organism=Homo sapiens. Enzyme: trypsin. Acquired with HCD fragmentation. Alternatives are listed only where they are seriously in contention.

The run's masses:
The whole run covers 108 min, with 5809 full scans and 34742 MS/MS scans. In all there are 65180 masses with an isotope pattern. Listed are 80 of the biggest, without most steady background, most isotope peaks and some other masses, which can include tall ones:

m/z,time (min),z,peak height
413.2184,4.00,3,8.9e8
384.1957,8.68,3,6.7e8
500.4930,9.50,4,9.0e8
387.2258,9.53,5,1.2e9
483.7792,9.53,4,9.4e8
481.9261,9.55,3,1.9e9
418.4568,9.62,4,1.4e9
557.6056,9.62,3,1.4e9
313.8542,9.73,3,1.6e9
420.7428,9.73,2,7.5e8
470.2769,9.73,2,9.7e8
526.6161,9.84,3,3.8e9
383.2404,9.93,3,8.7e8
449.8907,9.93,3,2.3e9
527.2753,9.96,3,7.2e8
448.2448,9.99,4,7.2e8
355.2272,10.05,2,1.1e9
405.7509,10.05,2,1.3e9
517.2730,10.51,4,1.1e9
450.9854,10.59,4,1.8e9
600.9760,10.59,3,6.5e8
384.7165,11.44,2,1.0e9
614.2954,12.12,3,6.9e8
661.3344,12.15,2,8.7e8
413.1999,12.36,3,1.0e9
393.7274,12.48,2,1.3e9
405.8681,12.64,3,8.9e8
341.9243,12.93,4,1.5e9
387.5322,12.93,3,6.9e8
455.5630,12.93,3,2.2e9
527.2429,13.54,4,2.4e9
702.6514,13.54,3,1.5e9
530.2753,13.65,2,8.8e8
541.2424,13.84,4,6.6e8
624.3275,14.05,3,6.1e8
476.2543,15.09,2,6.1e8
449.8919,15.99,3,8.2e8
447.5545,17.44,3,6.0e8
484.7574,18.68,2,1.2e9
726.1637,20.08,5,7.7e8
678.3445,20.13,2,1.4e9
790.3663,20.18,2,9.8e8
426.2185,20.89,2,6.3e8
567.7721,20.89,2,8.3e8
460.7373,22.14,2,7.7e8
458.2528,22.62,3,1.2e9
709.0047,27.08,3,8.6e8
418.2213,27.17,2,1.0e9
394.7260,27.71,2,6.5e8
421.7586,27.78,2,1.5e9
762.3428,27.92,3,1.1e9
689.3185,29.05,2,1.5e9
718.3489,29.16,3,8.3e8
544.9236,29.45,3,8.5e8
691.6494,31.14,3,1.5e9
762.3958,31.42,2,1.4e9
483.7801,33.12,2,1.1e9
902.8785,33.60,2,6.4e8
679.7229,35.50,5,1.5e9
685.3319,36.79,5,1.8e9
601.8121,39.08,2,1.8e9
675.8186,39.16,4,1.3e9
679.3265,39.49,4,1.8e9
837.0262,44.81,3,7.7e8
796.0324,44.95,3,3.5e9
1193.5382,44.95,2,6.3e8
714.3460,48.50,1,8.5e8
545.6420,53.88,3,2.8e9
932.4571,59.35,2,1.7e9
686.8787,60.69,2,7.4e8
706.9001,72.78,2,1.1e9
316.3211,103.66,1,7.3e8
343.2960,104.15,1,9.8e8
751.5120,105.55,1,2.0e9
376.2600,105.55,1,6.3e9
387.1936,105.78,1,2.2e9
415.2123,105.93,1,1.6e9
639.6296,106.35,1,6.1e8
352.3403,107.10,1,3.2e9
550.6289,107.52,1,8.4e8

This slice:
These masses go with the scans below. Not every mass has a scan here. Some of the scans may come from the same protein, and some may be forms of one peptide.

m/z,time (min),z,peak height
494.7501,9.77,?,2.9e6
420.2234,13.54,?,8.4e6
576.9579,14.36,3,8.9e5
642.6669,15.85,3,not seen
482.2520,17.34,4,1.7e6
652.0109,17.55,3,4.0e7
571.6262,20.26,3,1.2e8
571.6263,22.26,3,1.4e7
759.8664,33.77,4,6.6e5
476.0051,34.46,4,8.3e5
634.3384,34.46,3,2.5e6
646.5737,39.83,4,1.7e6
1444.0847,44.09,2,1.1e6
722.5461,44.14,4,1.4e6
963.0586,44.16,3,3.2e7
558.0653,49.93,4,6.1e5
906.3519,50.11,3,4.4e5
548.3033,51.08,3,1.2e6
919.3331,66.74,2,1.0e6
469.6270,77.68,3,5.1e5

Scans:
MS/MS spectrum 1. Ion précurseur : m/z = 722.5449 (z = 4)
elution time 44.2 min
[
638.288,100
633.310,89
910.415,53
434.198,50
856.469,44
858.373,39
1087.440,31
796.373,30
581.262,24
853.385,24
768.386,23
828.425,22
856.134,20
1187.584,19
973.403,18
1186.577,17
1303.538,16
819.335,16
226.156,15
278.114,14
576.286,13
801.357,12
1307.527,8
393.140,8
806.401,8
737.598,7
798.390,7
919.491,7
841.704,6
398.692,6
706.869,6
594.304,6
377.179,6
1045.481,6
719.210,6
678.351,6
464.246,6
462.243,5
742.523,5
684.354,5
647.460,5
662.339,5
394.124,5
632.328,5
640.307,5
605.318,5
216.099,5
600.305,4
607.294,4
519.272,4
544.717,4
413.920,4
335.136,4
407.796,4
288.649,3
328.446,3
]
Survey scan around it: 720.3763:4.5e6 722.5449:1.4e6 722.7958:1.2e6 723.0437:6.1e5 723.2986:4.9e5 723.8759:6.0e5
Peaks accounted for: {"377.18": "y3 +SDR", "434.20": "y4 +G", "581.26": "y5 +F", "638.29": "y6 +G", "801.36": "y7 +Y", "858.37": "y8 +G", "973.40": "y9 +D", "1087.44": "y10 +N", "1307.53": "y12 +GY", "462.24": "b4", "519.27": "b5 +G", "576.29": "b6 +G", "288.65": "b6 2+", "633.31": "b7 +G", "796.37": "b8 +Y", "398.69": "b8 2+", "853.39": "b9 +G", "910.42": "b10 +G", "1303.54": "b13 +YDD", "819.34": "b16 2+ +YNG", "605.32": "a7", "278.11": "internal YN", "335.14": "internal YNG", "393.14": "internal DYN", "394.12": "internal YDD"}
Potential peptides:
1. R[+14.0157]GAYGGGYGGYDDYNGYNDGYGFGSDR - 99%
Protein: Heterogeneous nuclear ribonucleoprotein H (HNRNPH1, P31943)

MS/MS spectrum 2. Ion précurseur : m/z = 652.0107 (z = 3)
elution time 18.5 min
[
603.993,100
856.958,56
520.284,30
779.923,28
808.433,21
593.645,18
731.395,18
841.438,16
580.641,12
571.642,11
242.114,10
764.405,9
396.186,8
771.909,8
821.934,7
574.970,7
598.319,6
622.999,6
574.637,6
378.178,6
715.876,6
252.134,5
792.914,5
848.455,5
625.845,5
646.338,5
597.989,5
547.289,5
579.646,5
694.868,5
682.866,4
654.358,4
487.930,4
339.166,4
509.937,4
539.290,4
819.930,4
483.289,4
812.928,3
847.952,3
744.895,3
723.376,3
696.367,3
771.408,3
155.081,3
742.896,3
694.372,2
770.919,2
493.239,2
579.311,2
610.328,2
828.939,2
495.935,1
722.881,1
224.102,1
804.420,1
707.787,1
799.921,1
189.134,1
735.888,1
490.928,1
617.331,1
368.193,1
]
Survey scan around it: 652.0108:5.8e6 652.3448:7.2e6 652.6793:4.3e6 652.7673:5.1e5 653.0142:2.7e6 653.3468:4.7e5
Peaks accounted for: {"483.29": "y9 2+", "625.85": "y12 2+ +PGM", "654.36": "y13 2+ +G", "682.87": "y14 2+ +G", "731.40": "y15 2+ +P", "779.92": "y16 2+ +P", "808.43": "y17 2+ +G", "856.96": "y18 2+ +P", "571.64": "y18 3+", "603.99": "y19 3+ +P", "623.00": "y20 3+ +G", "242.11": "b3 +SGP", "339.17": "b4 +P", "396.19": "b5 +G", "493.24": "b6 +P", "617.33": "y12-NH3 2+", "722.88": "y15-NH3 2+", "771.41": "y16-NH3 2+", "799.92": "y17-NH3 2+", "224.10": "b3-H2O", "378.18": "b5-H2O", "368.19": "a5", "646.34": "parent-NH3 3+", "252.13": "internal GPP"}
Potential peptides:
1. SGPPGPPGGPGMPPGGR[+28.0313]GR[+28.0313]GR - 30%
2. another sequence or form - 70%
Protein: Far upstream element-binding protein 2 (KHSRP, Q92945), if the peptide is right

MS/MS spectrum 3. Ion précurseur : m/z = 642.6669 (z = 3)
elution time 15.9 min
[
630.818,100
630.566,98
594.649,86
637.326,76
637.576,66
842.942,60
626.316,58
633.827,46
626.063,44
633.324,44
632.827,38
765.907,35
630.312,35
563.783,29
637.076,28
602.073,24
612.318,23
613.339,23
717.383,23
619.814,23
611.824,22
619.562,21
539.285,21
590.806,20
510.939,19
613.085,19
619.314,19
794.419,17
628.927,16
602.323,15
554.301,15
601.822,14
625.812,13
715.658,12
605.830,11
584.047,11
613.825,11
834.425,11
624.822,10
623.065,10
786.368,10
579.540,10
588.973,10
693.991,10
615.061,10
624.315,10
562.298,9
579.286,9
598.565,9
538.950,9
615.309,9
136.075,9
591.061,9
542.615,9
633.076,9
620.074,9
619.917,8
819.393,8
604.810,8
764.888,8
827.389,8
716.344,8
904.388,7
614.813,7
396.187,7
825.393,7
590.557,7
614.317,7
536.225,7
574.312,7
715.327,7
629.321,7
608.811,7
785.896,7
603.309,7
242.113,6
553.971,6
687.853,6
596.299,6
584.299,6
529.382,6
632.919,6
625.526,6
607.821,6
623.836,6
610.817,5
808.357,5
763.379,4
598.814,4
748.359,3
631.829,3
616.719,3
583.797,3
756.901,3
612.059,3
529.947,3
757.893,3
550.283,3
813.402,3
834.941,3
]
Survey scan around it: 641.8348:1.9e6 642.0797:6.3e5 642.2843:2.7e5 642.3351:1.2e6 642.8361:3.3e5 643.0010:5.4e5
Peaks accounted for: {"717.38": "y15 2+", "765.91": "y16 2+ +P", "794.42": "y17 2+ +G", "842.94": "y18 2+ +P", "562.30": "y18 3+", "594.65": "y19 3+ +P", "242.11": "b3 +SGP", "396.19": "b5 +PG", "631.83": "y13-NH3 2+", "785.90": "y17-NH3 2+", "834.43": "y18-NH3 2+"}
Potential peptides:
1. SGPPGPPGGPGMPPGGR[+28.0313]GRGR - 15%
2. SGPPGPPGGPGMPPGGRGR[+28.0313]GR - 15%
3. another sequence or form - 70%
Protein: Far upstream element-binding protein 2 (KHSRP, Q92945), if the peptide is right

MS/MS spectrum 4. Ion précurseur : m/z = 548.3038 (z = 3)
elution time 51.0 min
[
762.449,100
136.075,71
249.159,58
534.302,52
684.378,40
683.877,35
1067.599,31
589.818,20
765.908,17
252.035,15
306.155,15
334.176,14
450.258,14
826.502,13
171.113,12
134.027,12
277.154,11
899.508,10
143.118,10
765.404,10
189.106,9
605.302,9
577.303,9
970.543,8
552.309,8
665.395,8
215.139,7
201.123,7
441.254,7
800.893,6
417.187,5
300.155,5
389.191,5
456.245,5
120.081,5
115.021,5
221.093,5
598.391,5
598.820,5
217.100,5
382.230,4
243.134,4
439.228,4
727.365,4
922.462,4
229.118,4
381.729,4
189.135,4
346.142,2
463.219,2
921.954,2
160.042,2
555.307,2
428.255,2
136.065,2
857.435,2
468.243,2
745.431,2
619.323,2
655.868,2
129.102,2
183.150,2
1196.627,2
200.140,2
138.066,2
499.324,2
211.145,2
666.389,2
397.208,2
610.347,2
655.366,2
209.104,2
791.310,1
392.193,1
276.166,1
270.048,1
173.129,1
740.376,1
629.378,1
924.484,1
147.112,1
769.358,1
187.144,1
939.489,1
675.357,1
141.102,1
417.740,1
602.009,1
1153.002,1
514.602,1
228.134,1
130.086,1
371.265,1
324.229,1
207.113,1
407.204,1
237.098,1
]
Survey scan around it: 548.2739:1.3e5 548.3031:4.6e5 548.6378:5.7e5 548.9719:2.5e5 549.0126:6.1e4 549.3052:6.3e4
Peaks accounted for: {"189.14": "y1 +R[+14.0157]", "276.17": "y2 +S", "439.23": "y3 +Y", "552.31": "y4 +L", "665.40": "y5 +L", "762.45": "y6 +P", "381.73": "y6 2+", "899.51": "y7 +H", "450.26": "y7 2+", "970.54": "y8 +A", "1067.60": "y9 +P", "534.30": "y9 2+", "598.82": "y10 2+ +E", "655.37": "y11 2+ +L", "683.88": "y12 2+ +G", "765.40": "y13 2+ +Y", "277.15": "b2 +LY", "334.18": "b3 +G", "441.25": "y7-H2O 2+", "589.82": "y10-H2O 2+", "249.16": "a2", "143.12": "internal GL-CO", "171.11": "internal GL", "183.15": "internal PL-CO", "209.10": "internal AH", "211.15": "internal PL", "215.14": "internal LE-CO", "221.09": "internal YG", "243.13": "internal LE", "300.16": "internal GLE", "306.16": "internal PAH", "324.23": "internal PLL", "397.21": "internal GLEP", "463.22": "internal YGLE", "629.38": "internal PAHPLL", "136.08": "immonium Y", "655.87": "y11 2+ isotope", "684.38": "y12 2+ isotope", "765.91": "y13 2+ isotope"}
Potential peptides:
1. LYGLEPAHPLLYSR[+14.0157] - 99%
Protein: Probable fibrosin-1 (FBRS, Q9HAH7)

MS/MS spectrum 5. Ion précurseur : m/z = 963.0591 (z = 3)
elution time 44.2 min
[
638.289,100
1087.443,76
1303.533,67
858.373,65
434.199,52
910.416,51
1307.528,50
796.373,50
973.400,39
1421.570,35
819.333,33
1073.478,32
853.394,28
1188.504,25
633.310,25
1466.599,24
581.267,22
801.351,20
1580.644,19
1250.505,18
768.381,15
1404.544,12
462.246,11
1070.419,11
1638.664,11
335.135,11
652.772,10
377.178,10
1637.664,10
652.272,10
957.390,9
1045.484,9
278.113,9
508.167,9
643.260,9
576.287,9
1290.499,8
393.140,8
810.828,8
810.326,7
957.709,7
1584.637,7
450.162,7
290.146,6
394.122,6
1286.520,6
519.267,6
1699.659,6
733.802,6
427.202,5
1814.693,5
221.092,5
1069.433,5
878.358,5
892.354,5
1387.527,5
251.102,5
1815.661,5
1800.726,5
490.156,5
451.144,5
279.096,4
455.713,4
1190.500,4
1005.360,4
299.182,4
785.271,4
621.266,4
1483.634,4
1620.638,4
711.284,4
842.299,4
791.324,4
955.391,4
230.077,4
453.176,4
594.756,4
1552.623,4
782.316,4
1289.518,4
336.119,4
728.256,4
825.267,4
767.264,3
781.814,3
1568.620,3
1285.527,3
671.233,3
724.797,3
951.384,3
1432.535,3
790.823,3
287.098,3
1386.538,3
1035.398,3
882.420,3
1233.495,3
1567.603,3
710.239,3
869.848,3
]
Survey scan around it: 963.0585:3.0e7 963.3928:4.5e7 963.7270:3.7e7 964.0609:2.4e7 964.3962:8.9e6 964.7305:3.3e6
The same neutral mass as scan 1, in a different charge state and at about the same time. Recurring here: that scan's y4, y5, y6, y7, y8, y9, y10 and y12.
Peaks accounted for: {"290.15": "y2 +DR", "377.18": "y3 +S", "434.20": "y4 +G", "581.27": "y5 +F", "638.29": "y6 +G", "801.35": "y7 +Y", "858.37": "y8 +G", "973.40": "y9 +D", "1087.44": "y10 +N", "1250.51": "y11 +Y", "1307.53": "y12 +G", "1421.57": "y13 +N", "711.28": "y13 2+", "1584.64": "y14 +Y", "1699.66": "y15 +D", "1814.69": "y16 +D", "299.18": "b3 +R[+14.0157]GA", "462.25": "b4 +Y", "519.27": "b5 +G", "576.29": "b6 +G", "633.31": "b7 +G", "796.37": "b8 +Y", "853.39": "b9 +G", "427.20": "b9 2+", "910.42": "b10 +G", "455.71": "b10 2+", "1073.48": "b11 +Y", "1188.50": "b12 +D", "594.76": "b12 2+", "1303.53": "b13 +D", "652.27": "b13 2+", "1466.60": "b14 +Y", "733.80": "b14 2+", "1580.64": "b15 +N", "790.82": "b15 2+", "1637.66": "b16 +G", "819.33": "b16 2+", "1800.73": "b17 +Y", "621.27": "y6-NH3", "955.39": "y9-H2O", "1069.43": "y10-H2O", "1070.42": "y10-NH3", "1289.52": "y12-H2O", "1290.50": "y12-NH3", "1404.54": "y13-NH3", "1567.60": "y14-NH3", "1285.53": "b13-H2O", "643.26": "b13-H2O 2+", "724.80": "b14-H2O 2+", "781.81": "b15-H2O 2+", "782.32": "b15-NH3 2+", "1620.64": "b16-NH3", "810.33": "b16-H2O 2+", "810.83": "b16-NH3 2+", "892.35": "b17-NH3 2+", "1035.40": "b20-NH3 2+", "768.38": "a8", "882.42": "a10", "1045.48": "a11", "957.39": "parent-NH3 3+", "221.09": "internal YG", "230.08": "internal ND", "251.10": "internal YD-CO", "278.11": "internal YN", "279.10": "internal YD", "287.10": "internal NDG", "335.14": "internal YNG", "336.12": "internal GYD", "393.14": "internal DYN", "394.12": "internal YDD", "450.16": "internal DYNG", "451.14": "internal GYDD", "508.17": "internal DDYN", "652.77": "b13 2+ isotope", "791.32": "b15 2+ isotope", "1638.66": "b16 isotope"}
Potential peptides:
1. R[+14.0157]GAYGGGYGGYDDYNGYNDGYGFGSDR - 99%
Protein: Heterogeneous nuclear ribonucleoprotein H (HNRNPH1, P31943)

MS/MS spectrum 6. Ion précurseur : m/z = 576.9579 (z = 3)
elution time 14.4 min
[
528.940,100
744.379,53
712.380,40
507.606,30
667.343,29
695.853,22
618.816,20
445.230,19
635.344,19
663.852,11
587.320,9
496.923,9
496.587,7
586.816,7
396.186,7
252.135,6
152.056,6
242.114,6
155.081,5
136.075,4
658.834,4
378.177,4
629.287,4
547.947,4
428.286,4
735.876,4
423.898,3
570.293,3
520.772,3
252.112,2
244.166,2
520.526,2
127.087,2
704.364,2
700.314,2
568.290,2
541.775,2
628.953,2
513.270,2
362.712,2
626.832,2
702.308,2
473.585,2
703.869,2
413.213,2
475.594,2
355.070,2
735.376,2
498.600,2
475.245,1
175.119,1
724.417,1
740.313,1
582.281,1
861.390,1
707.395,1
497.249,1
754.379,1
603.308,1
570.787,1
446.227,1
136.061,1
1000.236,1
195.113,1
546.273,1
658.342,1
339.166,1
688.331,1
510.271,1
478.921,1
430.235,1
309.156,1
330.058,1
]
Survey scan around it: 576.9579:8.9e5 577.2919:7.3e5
Peaks accounted for: {"175.12": "y1 +R", "724.42": "y7", "362.71": "y7 2+", "513.27": "y10 2+ +PGM[+15.9949]", "541.78": "y11 2+ +G", "570.29": "y12 2+ +G", "618.82": "y13 2+ +P", "667.34": "y14 2+ +P", "695.85": "y15 2+ +G", "744.38": "y16 2+ +P", "496.59": "y16 3+", "528.94": "y17 3+ +P", "547.95": "y18 3+ +G", "242.11": "b3 +SGP", "339.17": "b4 +P", "396.19": "b5 +G", "707.40": "y7-NH3", "586.82": "y13-CH4SO 2+", "635.34": "y14-CH4SO 2+", "658.83": "y14-NH3 2+", "663.85": "y15-CH4SO 2+", "712.38": "y16-CH4SO 2+", "735.88": "y16-NH3 2+", "378.18": "b5-H2O", "252.14": "internal GPP", "309.16": "internal GPPG", "496.92": "y16 3+ isotope", "587.32": "y13-CH4SO 2+ isotope"}
Potential peptides:
1. SGPPGPPGGPGM[+15.9949]PPGGR[+28.0313]GR - 65%
2. SGPPGPPGGP[+15.9949]GMPPGGR[+28.0313]GR - 15%
3. another sequence or form - 20%
Protein: Far upstream element-binding protein 2 (KHSRP, Q92945), if the peptide is right

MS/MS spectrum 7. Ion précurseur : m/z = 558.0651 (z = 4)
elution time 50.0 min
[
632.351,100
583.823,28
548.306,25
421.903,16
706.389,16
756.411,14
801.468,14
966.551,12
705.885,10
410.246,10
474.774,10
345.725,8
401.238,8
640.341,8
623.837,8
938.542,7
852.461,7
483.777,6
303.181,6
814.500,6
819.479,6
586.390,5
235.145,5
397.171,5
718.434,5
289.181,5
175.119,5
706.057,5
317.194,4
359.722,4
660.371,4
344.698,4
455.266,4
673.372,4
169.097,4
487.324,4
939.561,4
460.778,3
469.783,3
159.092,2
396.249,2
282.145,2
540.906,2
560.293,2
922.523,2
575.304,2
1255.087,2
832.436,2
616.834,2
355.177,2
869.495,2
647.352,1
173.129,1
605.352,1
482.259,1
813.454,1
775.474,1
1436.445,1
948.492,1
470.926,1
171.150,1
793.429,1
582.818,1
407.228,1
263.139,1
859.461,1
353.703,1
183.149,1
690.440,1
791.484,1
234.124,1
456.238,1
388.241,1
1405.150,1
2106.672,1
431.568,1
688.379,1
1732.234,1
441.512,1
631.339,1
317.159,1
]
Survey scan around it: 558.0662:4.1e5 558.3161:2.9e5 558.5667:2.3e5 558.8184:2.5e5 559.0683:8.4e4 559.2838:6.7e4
Peaks accounted for: {"175.12": "y1 +R", "317.19": "y3 +AA", "640.34": "y6 +PPE", "455.27": "y8 2+ +VR[+14.0157]", "548.31": "y9 2+ +W", "583.82": "y10 2+ +A", "632.35": "y11 2+ +P", "421.90": "y11 3+", "705.89": "y12 2+ +F", "470.93": "y12 3+", "756.41": "y13 2+ +T", "660.37": "y17 3+", "706.06": "y18 3+ +H", "605.35": "b5", "303.18": "b5 2+", "718.43": "b6 +L", "359.72": "b6 2+", "819.48": "b7 +T", "410.25": "b7 2+", "966.55": "b8 +F", "483.78": "b8 2+", "263.14": "y5-H2O 2+", "793.43": "y7-NH3", "623.84": "y11-NH3 2+", "801.47": "b7-H2O", "401.24": "b7-H2O 2+", "474.77": "b8-H2O 2+", "690.44": "a6", "791.48": "a7", "169.10": "internal PA", "355.18": "internal PAW", "159.09": "immonium W", "706.39": "y12 2+ isotope"}
Potential peptides:
1. LHR[+14.0157]SPLTFPAWVR[+14.0157]PPEAAR - 85%
2. another sequence or form - 15%
Protein: Probable fibrosin-1 (FBRS, Q9HAH7)

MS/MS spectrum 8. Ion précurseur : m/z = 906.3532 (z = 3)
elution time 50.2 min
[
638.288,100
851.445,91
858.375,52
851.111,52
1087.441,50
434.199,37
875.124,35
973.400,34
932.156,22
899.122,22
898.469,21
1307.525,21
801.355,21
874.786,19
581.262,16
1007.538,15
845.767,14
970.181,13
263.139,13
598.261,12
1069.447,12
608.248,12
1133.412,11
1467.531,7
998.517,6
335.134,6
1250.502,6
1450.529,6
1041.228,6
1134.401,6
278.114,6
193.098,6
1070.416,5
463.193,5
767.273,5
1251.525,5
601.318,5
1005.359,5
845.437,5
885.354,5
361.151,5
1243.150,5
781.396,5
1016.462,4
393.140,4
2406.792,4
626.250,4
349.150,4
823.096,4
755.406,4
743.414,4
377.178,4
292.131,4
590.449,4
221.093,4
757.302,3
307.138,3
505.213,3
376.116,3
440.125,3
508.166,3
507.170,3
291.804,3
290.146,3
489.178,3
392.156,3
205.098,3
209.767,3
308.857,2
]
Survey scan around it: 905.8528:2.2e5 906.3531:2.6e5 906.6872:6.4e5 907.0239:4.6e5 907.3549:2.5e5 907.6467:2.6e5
Relative to scan 1, the neutral mass is about 170.11 Da lighter. Recurring here: scan 1's y4, y5, y6, y7, y8, y9, y10 and y12. Moved by the same mass: that scan's b4 to 292.13 (b3 here), b5 to 349.15 (b4 here), b7 to 463.19 (b6 here), b8 to 626.25 (b7 here), b13 to 1133.41 (b12 here).
Peaks accounted for: {"290.15": "y2 +DR", "377.18": "y3 +S", "434.20": "y4 +G", "581.26": "y5 +F", "638.29": "y6 +G", "801.36": "y7 +Y", "858.38": "y8 +G", "973.40": "y9 +D", "1087.44": "y10 +N", "1250.50": "y11 +Y", "1307.53": "y12 +G", "292.13": "b3 +GAY", "349.15": "b4 +G", "463.19": "b6 +GG", "626.25": "b7 +Y", "1133.41": "b12", "1467.53": "b15 +YNG", "1070.42": "y10-NH3", "608.25": "b7-H2O", "885.35": "b10-H2O", "1450.53": "b15-NH3", "598.26": "a7", "193.10": "internal YG-CO", "205.10": "internal GF", "221.09": "internal YG", "278.11": "internal YN", "335.13": "internal YNG", "393.14": "internal DYN", "508.17": "internal DDYN"}
Potential peptides:
1. GAYGGGYGGYDDYNGYNDGYGFGSDR - 99%
Protein: Heterogeneous nuclear ribonucleoprotein H (HNRNPH1, P31943)

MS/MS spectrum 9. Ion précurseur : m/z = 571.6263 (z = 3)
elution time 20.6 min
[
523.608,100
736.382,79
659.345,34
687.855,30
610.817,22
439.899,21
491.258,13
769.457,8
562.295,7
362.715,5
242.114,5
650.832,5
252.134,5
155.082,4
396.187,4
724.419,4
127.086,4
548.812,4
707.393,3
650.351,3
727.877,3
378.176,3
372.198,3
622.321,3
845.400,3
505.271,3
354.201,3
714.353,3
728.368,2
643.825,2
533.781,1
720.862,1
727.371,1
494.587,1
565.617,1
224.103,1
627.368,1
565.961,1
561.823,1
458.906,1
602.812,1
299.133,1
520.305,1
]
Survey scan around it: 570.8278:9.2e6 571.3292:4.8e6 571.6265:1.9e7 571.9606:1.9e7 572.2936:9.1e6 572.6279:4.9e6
Peaks accounted for: {"627.37": "y6", "724.42": "y7 +P", "362.72": "y7 2+", "505.27": "y10 2+ +PGM", "533.78": "y11 2+ +G", "562.30": "y12 2+ +G", "610.82": "y13 2+ +P", "659.35": "y14 2+ +P", "687.86": "y15 2+ +G", "736.38": "y16 2+ +P", "491.26": "y16 3+", "523.61": "y17 3+ +P", "242.11": "b3 +SGP", "396.19": "b5 +PG", "707.39": "y7-NH3", "354.20": "y7-NH3 2+", "650.83": "y14-NH3 2+", "727.88": "y16-NH3 2+", "224.10": "b3-H2O", "378.18": "b5-H2O", "565.62": "parent-H2O 3+", "127.09": "internal GP-CO", "155.08": "internal GP", "252.13": "internal GPP"}
Potential peptides:
1. SGPPGPPGGPGMPPGGR[+28.0313]GR - 75%
2. SGPPGPPGGPGMPPGGRGR[+28.0313] - 5%
3. another sequence or form - 20%
Protein: Far upstream element-binding protein 2 (KHSRP, Q92945)

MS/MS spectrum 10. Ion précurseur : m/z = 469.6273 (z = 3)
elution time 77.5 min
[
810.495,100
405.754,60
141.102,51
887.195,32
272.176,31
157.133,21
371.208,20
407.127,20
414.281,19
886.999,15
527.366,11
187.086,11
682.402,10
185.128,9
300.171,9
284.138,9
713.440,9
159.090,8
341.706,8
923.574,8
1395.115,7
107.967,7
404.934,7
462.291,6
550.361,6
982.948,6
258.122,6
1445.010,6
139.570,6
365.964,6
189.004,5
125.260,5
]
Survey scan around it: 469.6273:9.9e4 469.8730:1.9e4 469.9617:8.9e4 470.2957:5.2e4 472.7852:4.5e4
Peaks accounted for: {"414.28": "y3 +PR[+14.0157]K", "527.37": "y4 +L", "713.44": "y5 +W", "810.50": "y6 +P", "405.75": "y6 2+", "923.57": "y7 +I", "462.29": "y7 2+", "300.17": "b2 +LW", "371.21": "b3 +A", "272.18": "a2", "157.13": "internal AL-CO", "185.13": "internal AL", "258.12": "internal WA", "284.14": "internal PW", "159.09": "immonium W"}
Potential peptides:
1. LWALIPWLPR[+14.0157]K - 98%
Protein: Isoform 2 of Ribosomal protein S6 kinase alpha-1 (RPS6KA1, Q15418-2)

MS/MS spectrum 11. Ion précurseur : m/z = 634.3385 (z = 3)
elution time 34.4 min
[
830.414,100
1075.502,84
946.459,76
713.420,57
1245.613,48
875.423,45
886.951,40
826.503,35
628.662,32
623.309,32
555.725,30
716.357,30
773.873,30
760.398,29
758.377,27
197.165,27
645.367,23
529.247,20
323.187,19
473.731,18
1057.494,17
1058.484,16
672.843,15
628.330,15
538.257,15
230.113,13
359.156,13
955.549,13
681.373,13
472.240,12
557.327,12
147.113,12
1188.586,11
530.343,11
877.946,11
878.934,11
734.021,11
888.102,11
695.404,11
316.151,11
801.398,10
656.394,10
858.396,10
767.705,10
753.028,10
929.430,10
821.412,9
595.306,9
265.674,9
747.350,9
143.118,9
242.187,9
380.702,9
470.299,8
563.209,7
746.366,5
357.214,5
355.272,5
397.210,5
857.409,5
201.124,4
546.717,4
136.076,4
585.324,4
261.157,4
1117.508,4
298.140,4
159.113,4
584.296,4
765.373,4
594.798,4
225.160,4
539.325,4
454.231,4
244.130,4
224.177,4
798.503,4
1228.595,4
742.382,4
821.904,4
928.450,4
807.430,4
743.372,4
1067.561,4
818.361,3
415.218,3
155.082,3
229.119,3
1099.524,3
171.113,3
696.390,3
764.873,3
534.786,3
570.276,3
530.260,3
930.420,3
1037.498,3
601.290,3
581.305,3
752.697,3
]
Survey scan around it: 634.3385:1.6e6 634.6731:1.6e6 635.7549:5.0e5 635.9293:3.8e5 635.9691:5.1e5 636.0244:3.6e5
Peaks accounted for: {"147.11": "y1 +K", "261.16": "y2 +N", "530.34": "y4 +RL", "265.67": "y4 2+", "645.37": "y5 +D", "323.19": "y5 2+", "760.40": "y6 +D", "380.70": "y6 2+", "875.42": "y7 +D", "946.46": "y8 +A", "473.73": "y8 2+", "1075.50": "y9 +E", "538.26": "y9 2+", "1188.59": "y10 +I", "594.80": "y10 2+", "1245.61": "y11 +G", "623.31": "y11 2+", "672.84": "y12 2+ +V", "716.36": "y13 2+ +S", "773.87": "y14 2+ +D", "830.41": "y15 2+ +L", "886.95": "y16 2+ +I", "242.19": "b2 +KI", "355.27": "b3 +L", "470.30": "b4 +D", "557.33": "b5 +S", "656.39": "b6 +V", "713.42": "b7 +G", "357.21": "b7 2+", "826.50": "b8 +I", "955.55": "b9 +E", "877.95": "b16 2+", "244.13": "y2-NH3", "742.38": "y6-H2O", "743.37": "y6-NH3", "857.41": "y7-H2O", "858.40": "y7-NH3", "928.45": "y8-H2O", "929.43": "y8-NH3", "1057.49": "y9-H2O", "1058.48": "y9-NH3", "529.25": "y9-H2O 2+", "1228.60": "y11-NH3", "764.87": "y14-H2O 2+", "821.41": "y15-H2O 2+", "821.90": "y15-NH3 2+", "224.18": "b2-H2O", "225.16": "b2-NH3", "539.33": "b5-H2O", "695.40": "b7-H2O", "696.39": "b7-NH3", "628.33": "parent-H2O 3+", "628.66": "parent-NH3 3+", "143.12": "internal GI-CO", "171.11": "internal GI", "201.12": "internal LD-CO", "229.12": "internal LD", "298.14": "internal LDS-H2O", "316.15": "internal LDS", "359.16": "internal DSVG", "415.22": "internal LDSV", "765.37": "y14-H2O 2+ isotope"}
Potential peptides:
1. KILDSVGIEADDDRLNK - 99%
Protein: Large ribosomal subunit protein P2 (RPLP2, P05387)

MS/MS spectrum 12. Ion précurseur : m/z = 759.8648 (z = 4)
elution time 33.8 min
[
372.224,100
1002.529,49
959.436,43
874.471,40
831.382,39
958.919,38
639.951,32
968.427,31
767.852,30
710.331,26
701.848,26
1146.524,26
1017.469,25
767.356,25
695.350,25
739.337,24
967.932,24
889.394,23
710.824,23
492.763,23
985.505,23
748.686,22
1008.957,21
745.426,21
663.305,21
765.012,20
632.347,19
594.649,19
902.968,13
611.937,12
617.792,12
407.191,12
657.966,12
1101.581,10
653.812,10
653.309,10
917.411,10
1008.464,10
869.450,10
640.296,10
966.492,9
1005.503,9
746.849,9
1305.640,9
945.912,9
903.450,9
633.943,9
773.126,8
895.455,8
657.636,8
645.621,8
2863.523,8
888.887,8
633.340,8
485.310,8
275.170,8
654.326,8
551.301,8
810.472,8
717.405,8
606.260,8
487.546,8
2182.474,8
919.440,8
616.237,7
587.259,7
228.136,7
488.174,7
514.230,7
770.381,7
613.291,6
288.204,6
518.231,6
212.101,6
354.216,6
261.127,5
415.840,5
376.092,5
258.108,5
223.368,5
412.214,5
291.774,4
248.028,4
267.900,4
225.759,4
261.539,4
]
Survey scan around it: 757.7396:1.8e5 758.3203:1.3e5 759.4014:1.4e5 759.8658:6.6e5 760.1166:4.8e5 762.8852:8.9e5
Peaks accounted for: {"275.17": "y3 +AGK", "372.22": "y4 +P", "485.31": "y5 +I", "632.35": "y6 +M[+15.9949]", "745.43": "y7 +I", "874.47": "y8 +E", "1002.53": "y9 +Q", "1101.58": "y10 +V", "551.30": "y10 2+", "889.39": "b18 2+", "968.43": "b20 2+ +GT", "1146.52": "b23 2+ +VQE", "354.22": "y4-H2O", "810.47": "y8-CH4SO", "985.51": "y9-NH3", "492.76": "y9-H2O 2+", "261.13": "b6-NH3 2+", "959.44": "b20-H2O 2+", "1008.96": "b21-H2O 2+", "212.10": "internal GGP", "518.23": "internal QEIM[+15.9949]"}
Potential peptides:
1. GRGGPP[+15.9949]GQFHDNANGGQNGTVQEIM[+15.9949]IPAGK - 35%
2. another sequence or form - 65%
Protein: Far upstream element-binding protein 2 (KHSRP, Q92945), if the peptide is right

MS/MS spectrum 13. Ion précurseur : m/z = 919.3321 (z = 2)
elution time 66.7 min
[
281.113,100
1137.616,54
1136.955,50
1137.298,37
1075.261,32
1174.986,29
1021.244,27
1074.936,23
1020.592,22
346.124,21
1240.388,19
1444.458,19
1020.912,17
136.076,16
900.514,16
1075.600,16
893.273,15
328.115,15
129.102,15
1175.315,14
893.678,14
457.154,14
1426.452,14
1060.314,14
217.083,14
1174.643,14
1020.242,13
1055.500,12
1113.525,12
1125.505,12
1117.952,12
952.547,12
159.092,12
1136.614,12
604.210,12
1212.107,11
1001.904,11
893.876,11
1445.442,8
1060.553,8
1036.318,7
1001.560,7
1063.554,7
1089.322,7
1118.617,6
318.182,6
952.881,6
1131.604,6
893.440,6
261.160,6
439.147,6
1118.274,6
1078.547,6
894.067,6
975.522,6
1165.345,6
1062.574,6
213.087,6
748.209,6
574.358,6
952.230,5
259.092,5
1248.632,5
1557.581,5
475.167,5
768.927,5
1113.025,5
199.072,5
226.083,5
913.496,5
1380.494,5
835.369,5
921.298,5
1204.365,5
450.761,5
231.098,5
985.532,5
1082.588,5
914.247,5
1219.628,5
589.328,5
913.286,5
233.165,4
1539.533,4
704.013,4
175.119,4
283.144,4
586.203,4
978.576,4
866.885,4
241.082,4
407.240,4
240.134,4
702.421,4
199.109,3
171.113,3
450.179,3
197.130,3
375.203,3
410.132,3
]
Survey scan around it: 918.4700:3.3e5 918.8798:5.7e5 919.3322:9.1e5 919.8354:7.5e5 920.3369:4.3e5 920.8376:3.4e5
Peaks accounted for: {"281.11": "y2 +FD", "259.09": "b2 +EE", "346.12": "b3 +S", "475.17": "b4 +E", "604.21": "b5 +E", "921.30": "b8 +SDD", "1036.32": "b9 +D", "1240.39": "b11 +M[+15.9949]G", "1444.46": "b13 +FG", "241.08": "b2-H2O", "328.12": "b3-H2O", "457.15": "b4-H2O", "586.20": "b5-H2O", "1165.35": "b10-H2O", "1426.45": "b13-H2O", "1539.53": "b14-H2O", "231.10": "a2", "318.18": "internal FGL", "375.20": "internal GFGL"}
Potential peptides:
1. EESEESDDDM[+15.9949]GFGLFD - 99%
Protein: Large ribosomal subunit protein P2 (RPLP2, P05387) (or a close relative)

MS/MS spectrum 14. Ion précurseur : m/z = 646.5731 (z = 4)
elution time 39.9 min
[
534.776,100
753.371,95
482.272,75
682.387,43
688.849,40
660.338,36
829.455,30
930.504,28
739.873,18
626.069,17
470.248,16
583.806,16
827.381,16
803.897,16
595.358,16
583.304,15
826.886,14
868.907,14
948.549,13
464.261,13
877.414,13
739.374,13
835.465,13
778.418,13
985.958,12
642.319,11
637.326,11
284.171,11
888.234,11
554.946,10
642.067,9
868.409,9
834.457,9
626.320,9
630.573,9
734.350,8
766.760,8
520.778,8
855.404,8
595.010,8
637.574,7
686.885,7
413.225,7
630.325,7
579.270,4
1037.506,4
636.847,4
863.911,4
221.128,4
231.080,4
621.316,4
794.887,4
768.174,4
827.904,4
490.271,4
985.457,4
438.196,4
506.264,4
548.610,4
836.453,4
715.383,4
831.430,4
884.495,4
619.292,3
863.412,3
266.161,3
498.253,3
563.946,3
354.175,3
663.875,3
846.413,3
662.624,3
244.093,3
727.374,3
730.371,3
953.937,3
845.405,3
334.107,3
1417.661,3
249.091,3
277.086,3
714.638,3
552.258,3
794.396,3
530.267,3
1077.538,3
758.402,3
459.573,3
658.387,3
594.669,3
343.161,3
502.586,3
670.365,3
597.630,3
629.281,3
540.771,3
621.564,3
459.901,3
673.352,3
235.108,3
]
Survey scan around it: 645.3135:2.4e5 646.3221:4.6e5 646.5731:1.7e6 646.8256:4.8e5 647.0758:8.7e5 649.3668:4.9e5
Peaks accounted for: none made
Potential peptides: unassigned

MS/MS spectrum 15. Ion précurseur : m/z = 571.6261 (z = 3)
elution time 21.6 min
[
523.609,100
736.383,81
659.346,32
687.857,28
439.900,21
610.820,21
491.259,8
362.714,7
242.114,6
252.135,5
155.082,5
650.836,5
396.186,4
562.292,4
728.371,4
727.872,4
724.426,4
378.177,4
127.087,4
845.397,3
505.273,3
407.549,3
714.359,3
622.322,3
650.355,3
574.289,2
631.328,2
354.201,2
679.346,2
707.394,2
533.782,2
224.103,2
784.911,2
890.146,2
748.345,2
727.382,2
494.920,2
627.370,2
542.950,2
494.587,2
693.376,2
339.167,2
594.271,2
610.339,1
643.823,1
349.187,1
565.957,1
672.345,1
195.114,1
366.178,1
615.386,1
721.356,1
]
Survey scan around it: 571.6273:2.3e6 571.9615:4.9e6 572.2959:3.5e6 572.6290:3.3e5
Peaks accounted for: {"627.37": "y6", "724.43": "y7 +P", "362.71": "y7 2+", "505.27": "y10 2+ +PGM", "533.78": "y11 2+ +G", "562.29": "y12 2+ +G", "610.82": "y13 2+ +P", "659.35": "y14 2+ +P", "687.86": "y15 2+ +G", "736.38": "y16 2+ +P", "491.26": "y16 3+", "784.91": "y17 2+ +P", "523.61": "y17 3+", "242.11": "b3 +SGP", "339.17": "b4 +P", "396.19": "b5 +G", "610.34": "y6-NH3", "707.39": "y7-NH3", "354.20": "y7-NH3 2+", "650.84": "y14-NH3 2+", "679.35": "y15-NH3 2+", "727.87": "y16-NH3 2+", "224.10": "b3-H2O", "378.18": "b5-H2O", "565.96": "parent-NH3 3+", "127.09": "internal GP-CO", "155.08": "internal GP", "195.11": "internal PP", "252.14": "internal GPP", "349.19": "internal PPGP", "366.18": "internal PGGPG", "728.37": "y16-NH3 2+ isotope"}
Potential peptides:
1. SGPPGPPGGPGMPPGGR[+28.0313]GR - 75%
2. SGPPGPPGGPGMPPGGRGR[+28.0313] - 5%
3. another sequence or form - 20%
Protein: Far upstream element-binding protein 2 (KHSRP, Q92945)

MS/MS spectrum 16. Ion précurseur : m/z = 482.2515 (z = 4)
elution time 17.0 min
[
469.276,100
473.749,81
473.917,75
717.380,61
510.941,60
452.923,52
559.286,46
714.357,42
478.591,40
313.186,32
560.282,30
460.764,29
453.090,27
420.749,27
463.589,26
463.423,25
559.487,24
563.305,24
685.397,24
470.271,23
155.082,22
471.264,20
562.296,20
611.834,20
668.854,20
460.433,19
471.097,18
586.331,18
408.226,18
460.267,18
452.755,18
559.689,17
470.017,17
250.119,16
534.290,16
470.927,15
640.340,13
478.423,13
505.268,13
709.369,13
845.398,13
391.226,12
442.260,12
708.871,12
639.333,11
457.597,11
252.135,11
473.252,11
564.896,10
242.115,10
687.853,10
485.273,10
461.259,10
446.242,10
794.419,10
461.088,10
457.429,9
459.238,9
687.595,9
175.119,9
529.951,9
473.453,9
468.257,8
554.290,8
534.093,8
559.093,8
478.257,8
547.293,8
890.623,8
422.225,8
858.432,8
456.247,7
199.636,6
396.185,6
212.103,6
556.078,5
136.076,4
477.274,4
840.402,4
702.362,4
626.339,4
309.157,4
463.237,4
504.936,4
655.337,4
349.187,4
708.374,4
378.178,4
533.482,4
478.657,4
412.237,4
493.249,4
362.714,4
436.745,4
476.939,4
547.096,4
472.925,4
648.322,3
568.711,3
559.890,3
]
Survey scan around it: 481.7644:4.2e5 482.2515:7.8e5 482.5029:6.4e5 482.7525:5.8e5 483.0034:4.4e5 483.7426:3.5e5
Peaks accounted for: {"175.12": "y1 +R", "420.75": "y8 2+", "469.28": "y9 2+ +P", "313.19": "y9 3+", "563.31": "y11 2+ +GM", "611.83": "y12 2+ +P", "408.23": "y12 3+", "640.34": "y13 2+ +G", "668.85": "y14 2+ +G", "446.24": "y14 3+", "717.38": "y15 2+ +P", "478.59": "y15 3+", "510.94": "y16 3+ +P", "794.42": "y17 2+ +G", "529.95": "y17 3+", "562.30": "y18 3+ +P", "242.12": "b3 +SGP", "396.19": "b5 +PG", "493.25": "b6 +P", "412.24": "y8-NH3 2+", "460.76": "y9-NH3 2+", "708.87": "y15-NH3 2+", "378.18": "b5-H2O", "840.40": "b11-H2O", "212.10": "internal PGG", "252.14": "internal GPP", "309.16": "internal GPPG", "349.19": "internal PPGP", "709.37": "y15-NH3 2+ isotope"}
Potential peptides:
1. SGPPGPPGGPGMPPGGR[+28.0313]GRGR - 40%
2. SGPPGPPGGPGMPPGGRGR[+28.0313]GR - 40%
3. another sequence or form - 20%
Protein: Far upstream element-binding protein 2 (KHSRP, Q92945)

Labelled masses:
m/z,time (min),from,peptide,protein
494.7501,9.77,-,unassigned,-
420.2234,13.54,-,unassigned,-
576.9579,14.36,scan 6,SGPPGPPGGPGM[+15.9949]PPGGR[+28.0313]GR (uncertain),"KHSRP, if the peptide is right"
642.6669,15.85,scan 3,SGPPGPPGGPGMPPGGR[+28.0313]GRGR (only a guess),"KHSRP, if the peptide is right"
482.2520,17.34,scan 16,SGPPGPPGGPGMPPGGR[+28.0313]GRGR (site uncertain),KHSRP
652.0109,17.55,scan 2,SGPPGPPGGPGMPPGGR[+28.0313]GR[+28.0313]GR (only a guess),"KHSRP, if the peptide is right"
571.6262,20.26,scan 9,SGPPGPPGGPGMPPGGR[+28.0313]GR (site uncertain),KHSRP
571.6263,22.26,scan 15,SGPPGPPGGPGMPPGGR[+28.0313]GR (site uncertain),KHSRP
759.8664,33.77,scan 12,GRGGPP[+15.9949]GQFHDNANGGQNGTVQEIM[+15.9949]IPAGK (only a guess),"KHSRP, if the peptide is right"
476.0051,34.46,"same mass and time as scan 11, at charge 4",KILDSVGIEADDDRLNK,RPLP2
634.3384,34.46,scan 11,KILDSVGIEADDDRLNK,RPLP2
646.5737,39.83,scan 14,unassigned,-
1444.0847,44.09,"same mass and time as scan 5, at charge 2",R[+14.0157]GAYGGGYGGYDDYNGYNDGYGFGSDR,HNRNPH1
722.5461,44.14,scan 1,R[+14.0157]GAYGGGYGGYDDYNGYNDGYGFGSDR,HNRNPH1
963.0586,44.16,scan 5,R[+14.0157]GAYGGGYGGYDDYNGYNDGYGFGSDR,HNRNPH1
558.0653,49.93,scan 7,LHR[+14.0157]SPLTFPAWVR[+14.0157]PPEAAR,FBRS
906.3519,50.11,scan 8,GAYGGGYGGYDDYNGYNDGYGFGSDR,HNRNPH1
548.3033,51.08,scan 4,LYGLEPAHPLLYSR[+14.0157],FBRS
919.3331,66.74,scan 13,EESEESDDDM[+15.9949]GFGLFD,RPLP2 (or a close relative)
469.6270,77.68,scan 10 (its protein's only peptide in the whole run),LWALIPWLPR[+14.0157]K,RPS6KA1 (rests on one peptide)

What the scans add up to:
- Scans 1, 5 and 8: 2 peptides of Heterogeneous nuclear ribonucleoprotein H (HNRNPH1, P31943). These scans cover residues 233-259 of its 449 residues.
- Scans 4 and 7: 2 peptides of Probable fibrosin-1 (FBRS, Q9HAH7). These scans cover residues 227-245 and 395-408 of its 460 residues.
- Scans 9, 15 and 16: 2 peptides of Far upstream element-binding protein 2 (KHSRP, Q92945). These scans cover residues 395-415 of its 711 residues. Scans 2, 3, 6 and 12 may belong here too.
- Scans 11 and 13: 2 peptides of Large ribosomal subunit protein P2 (RPLP2, P05387). These scans cover residues 25-41 and 100-115 of its 115 residues. 1 of the peptides could also come from a close relative.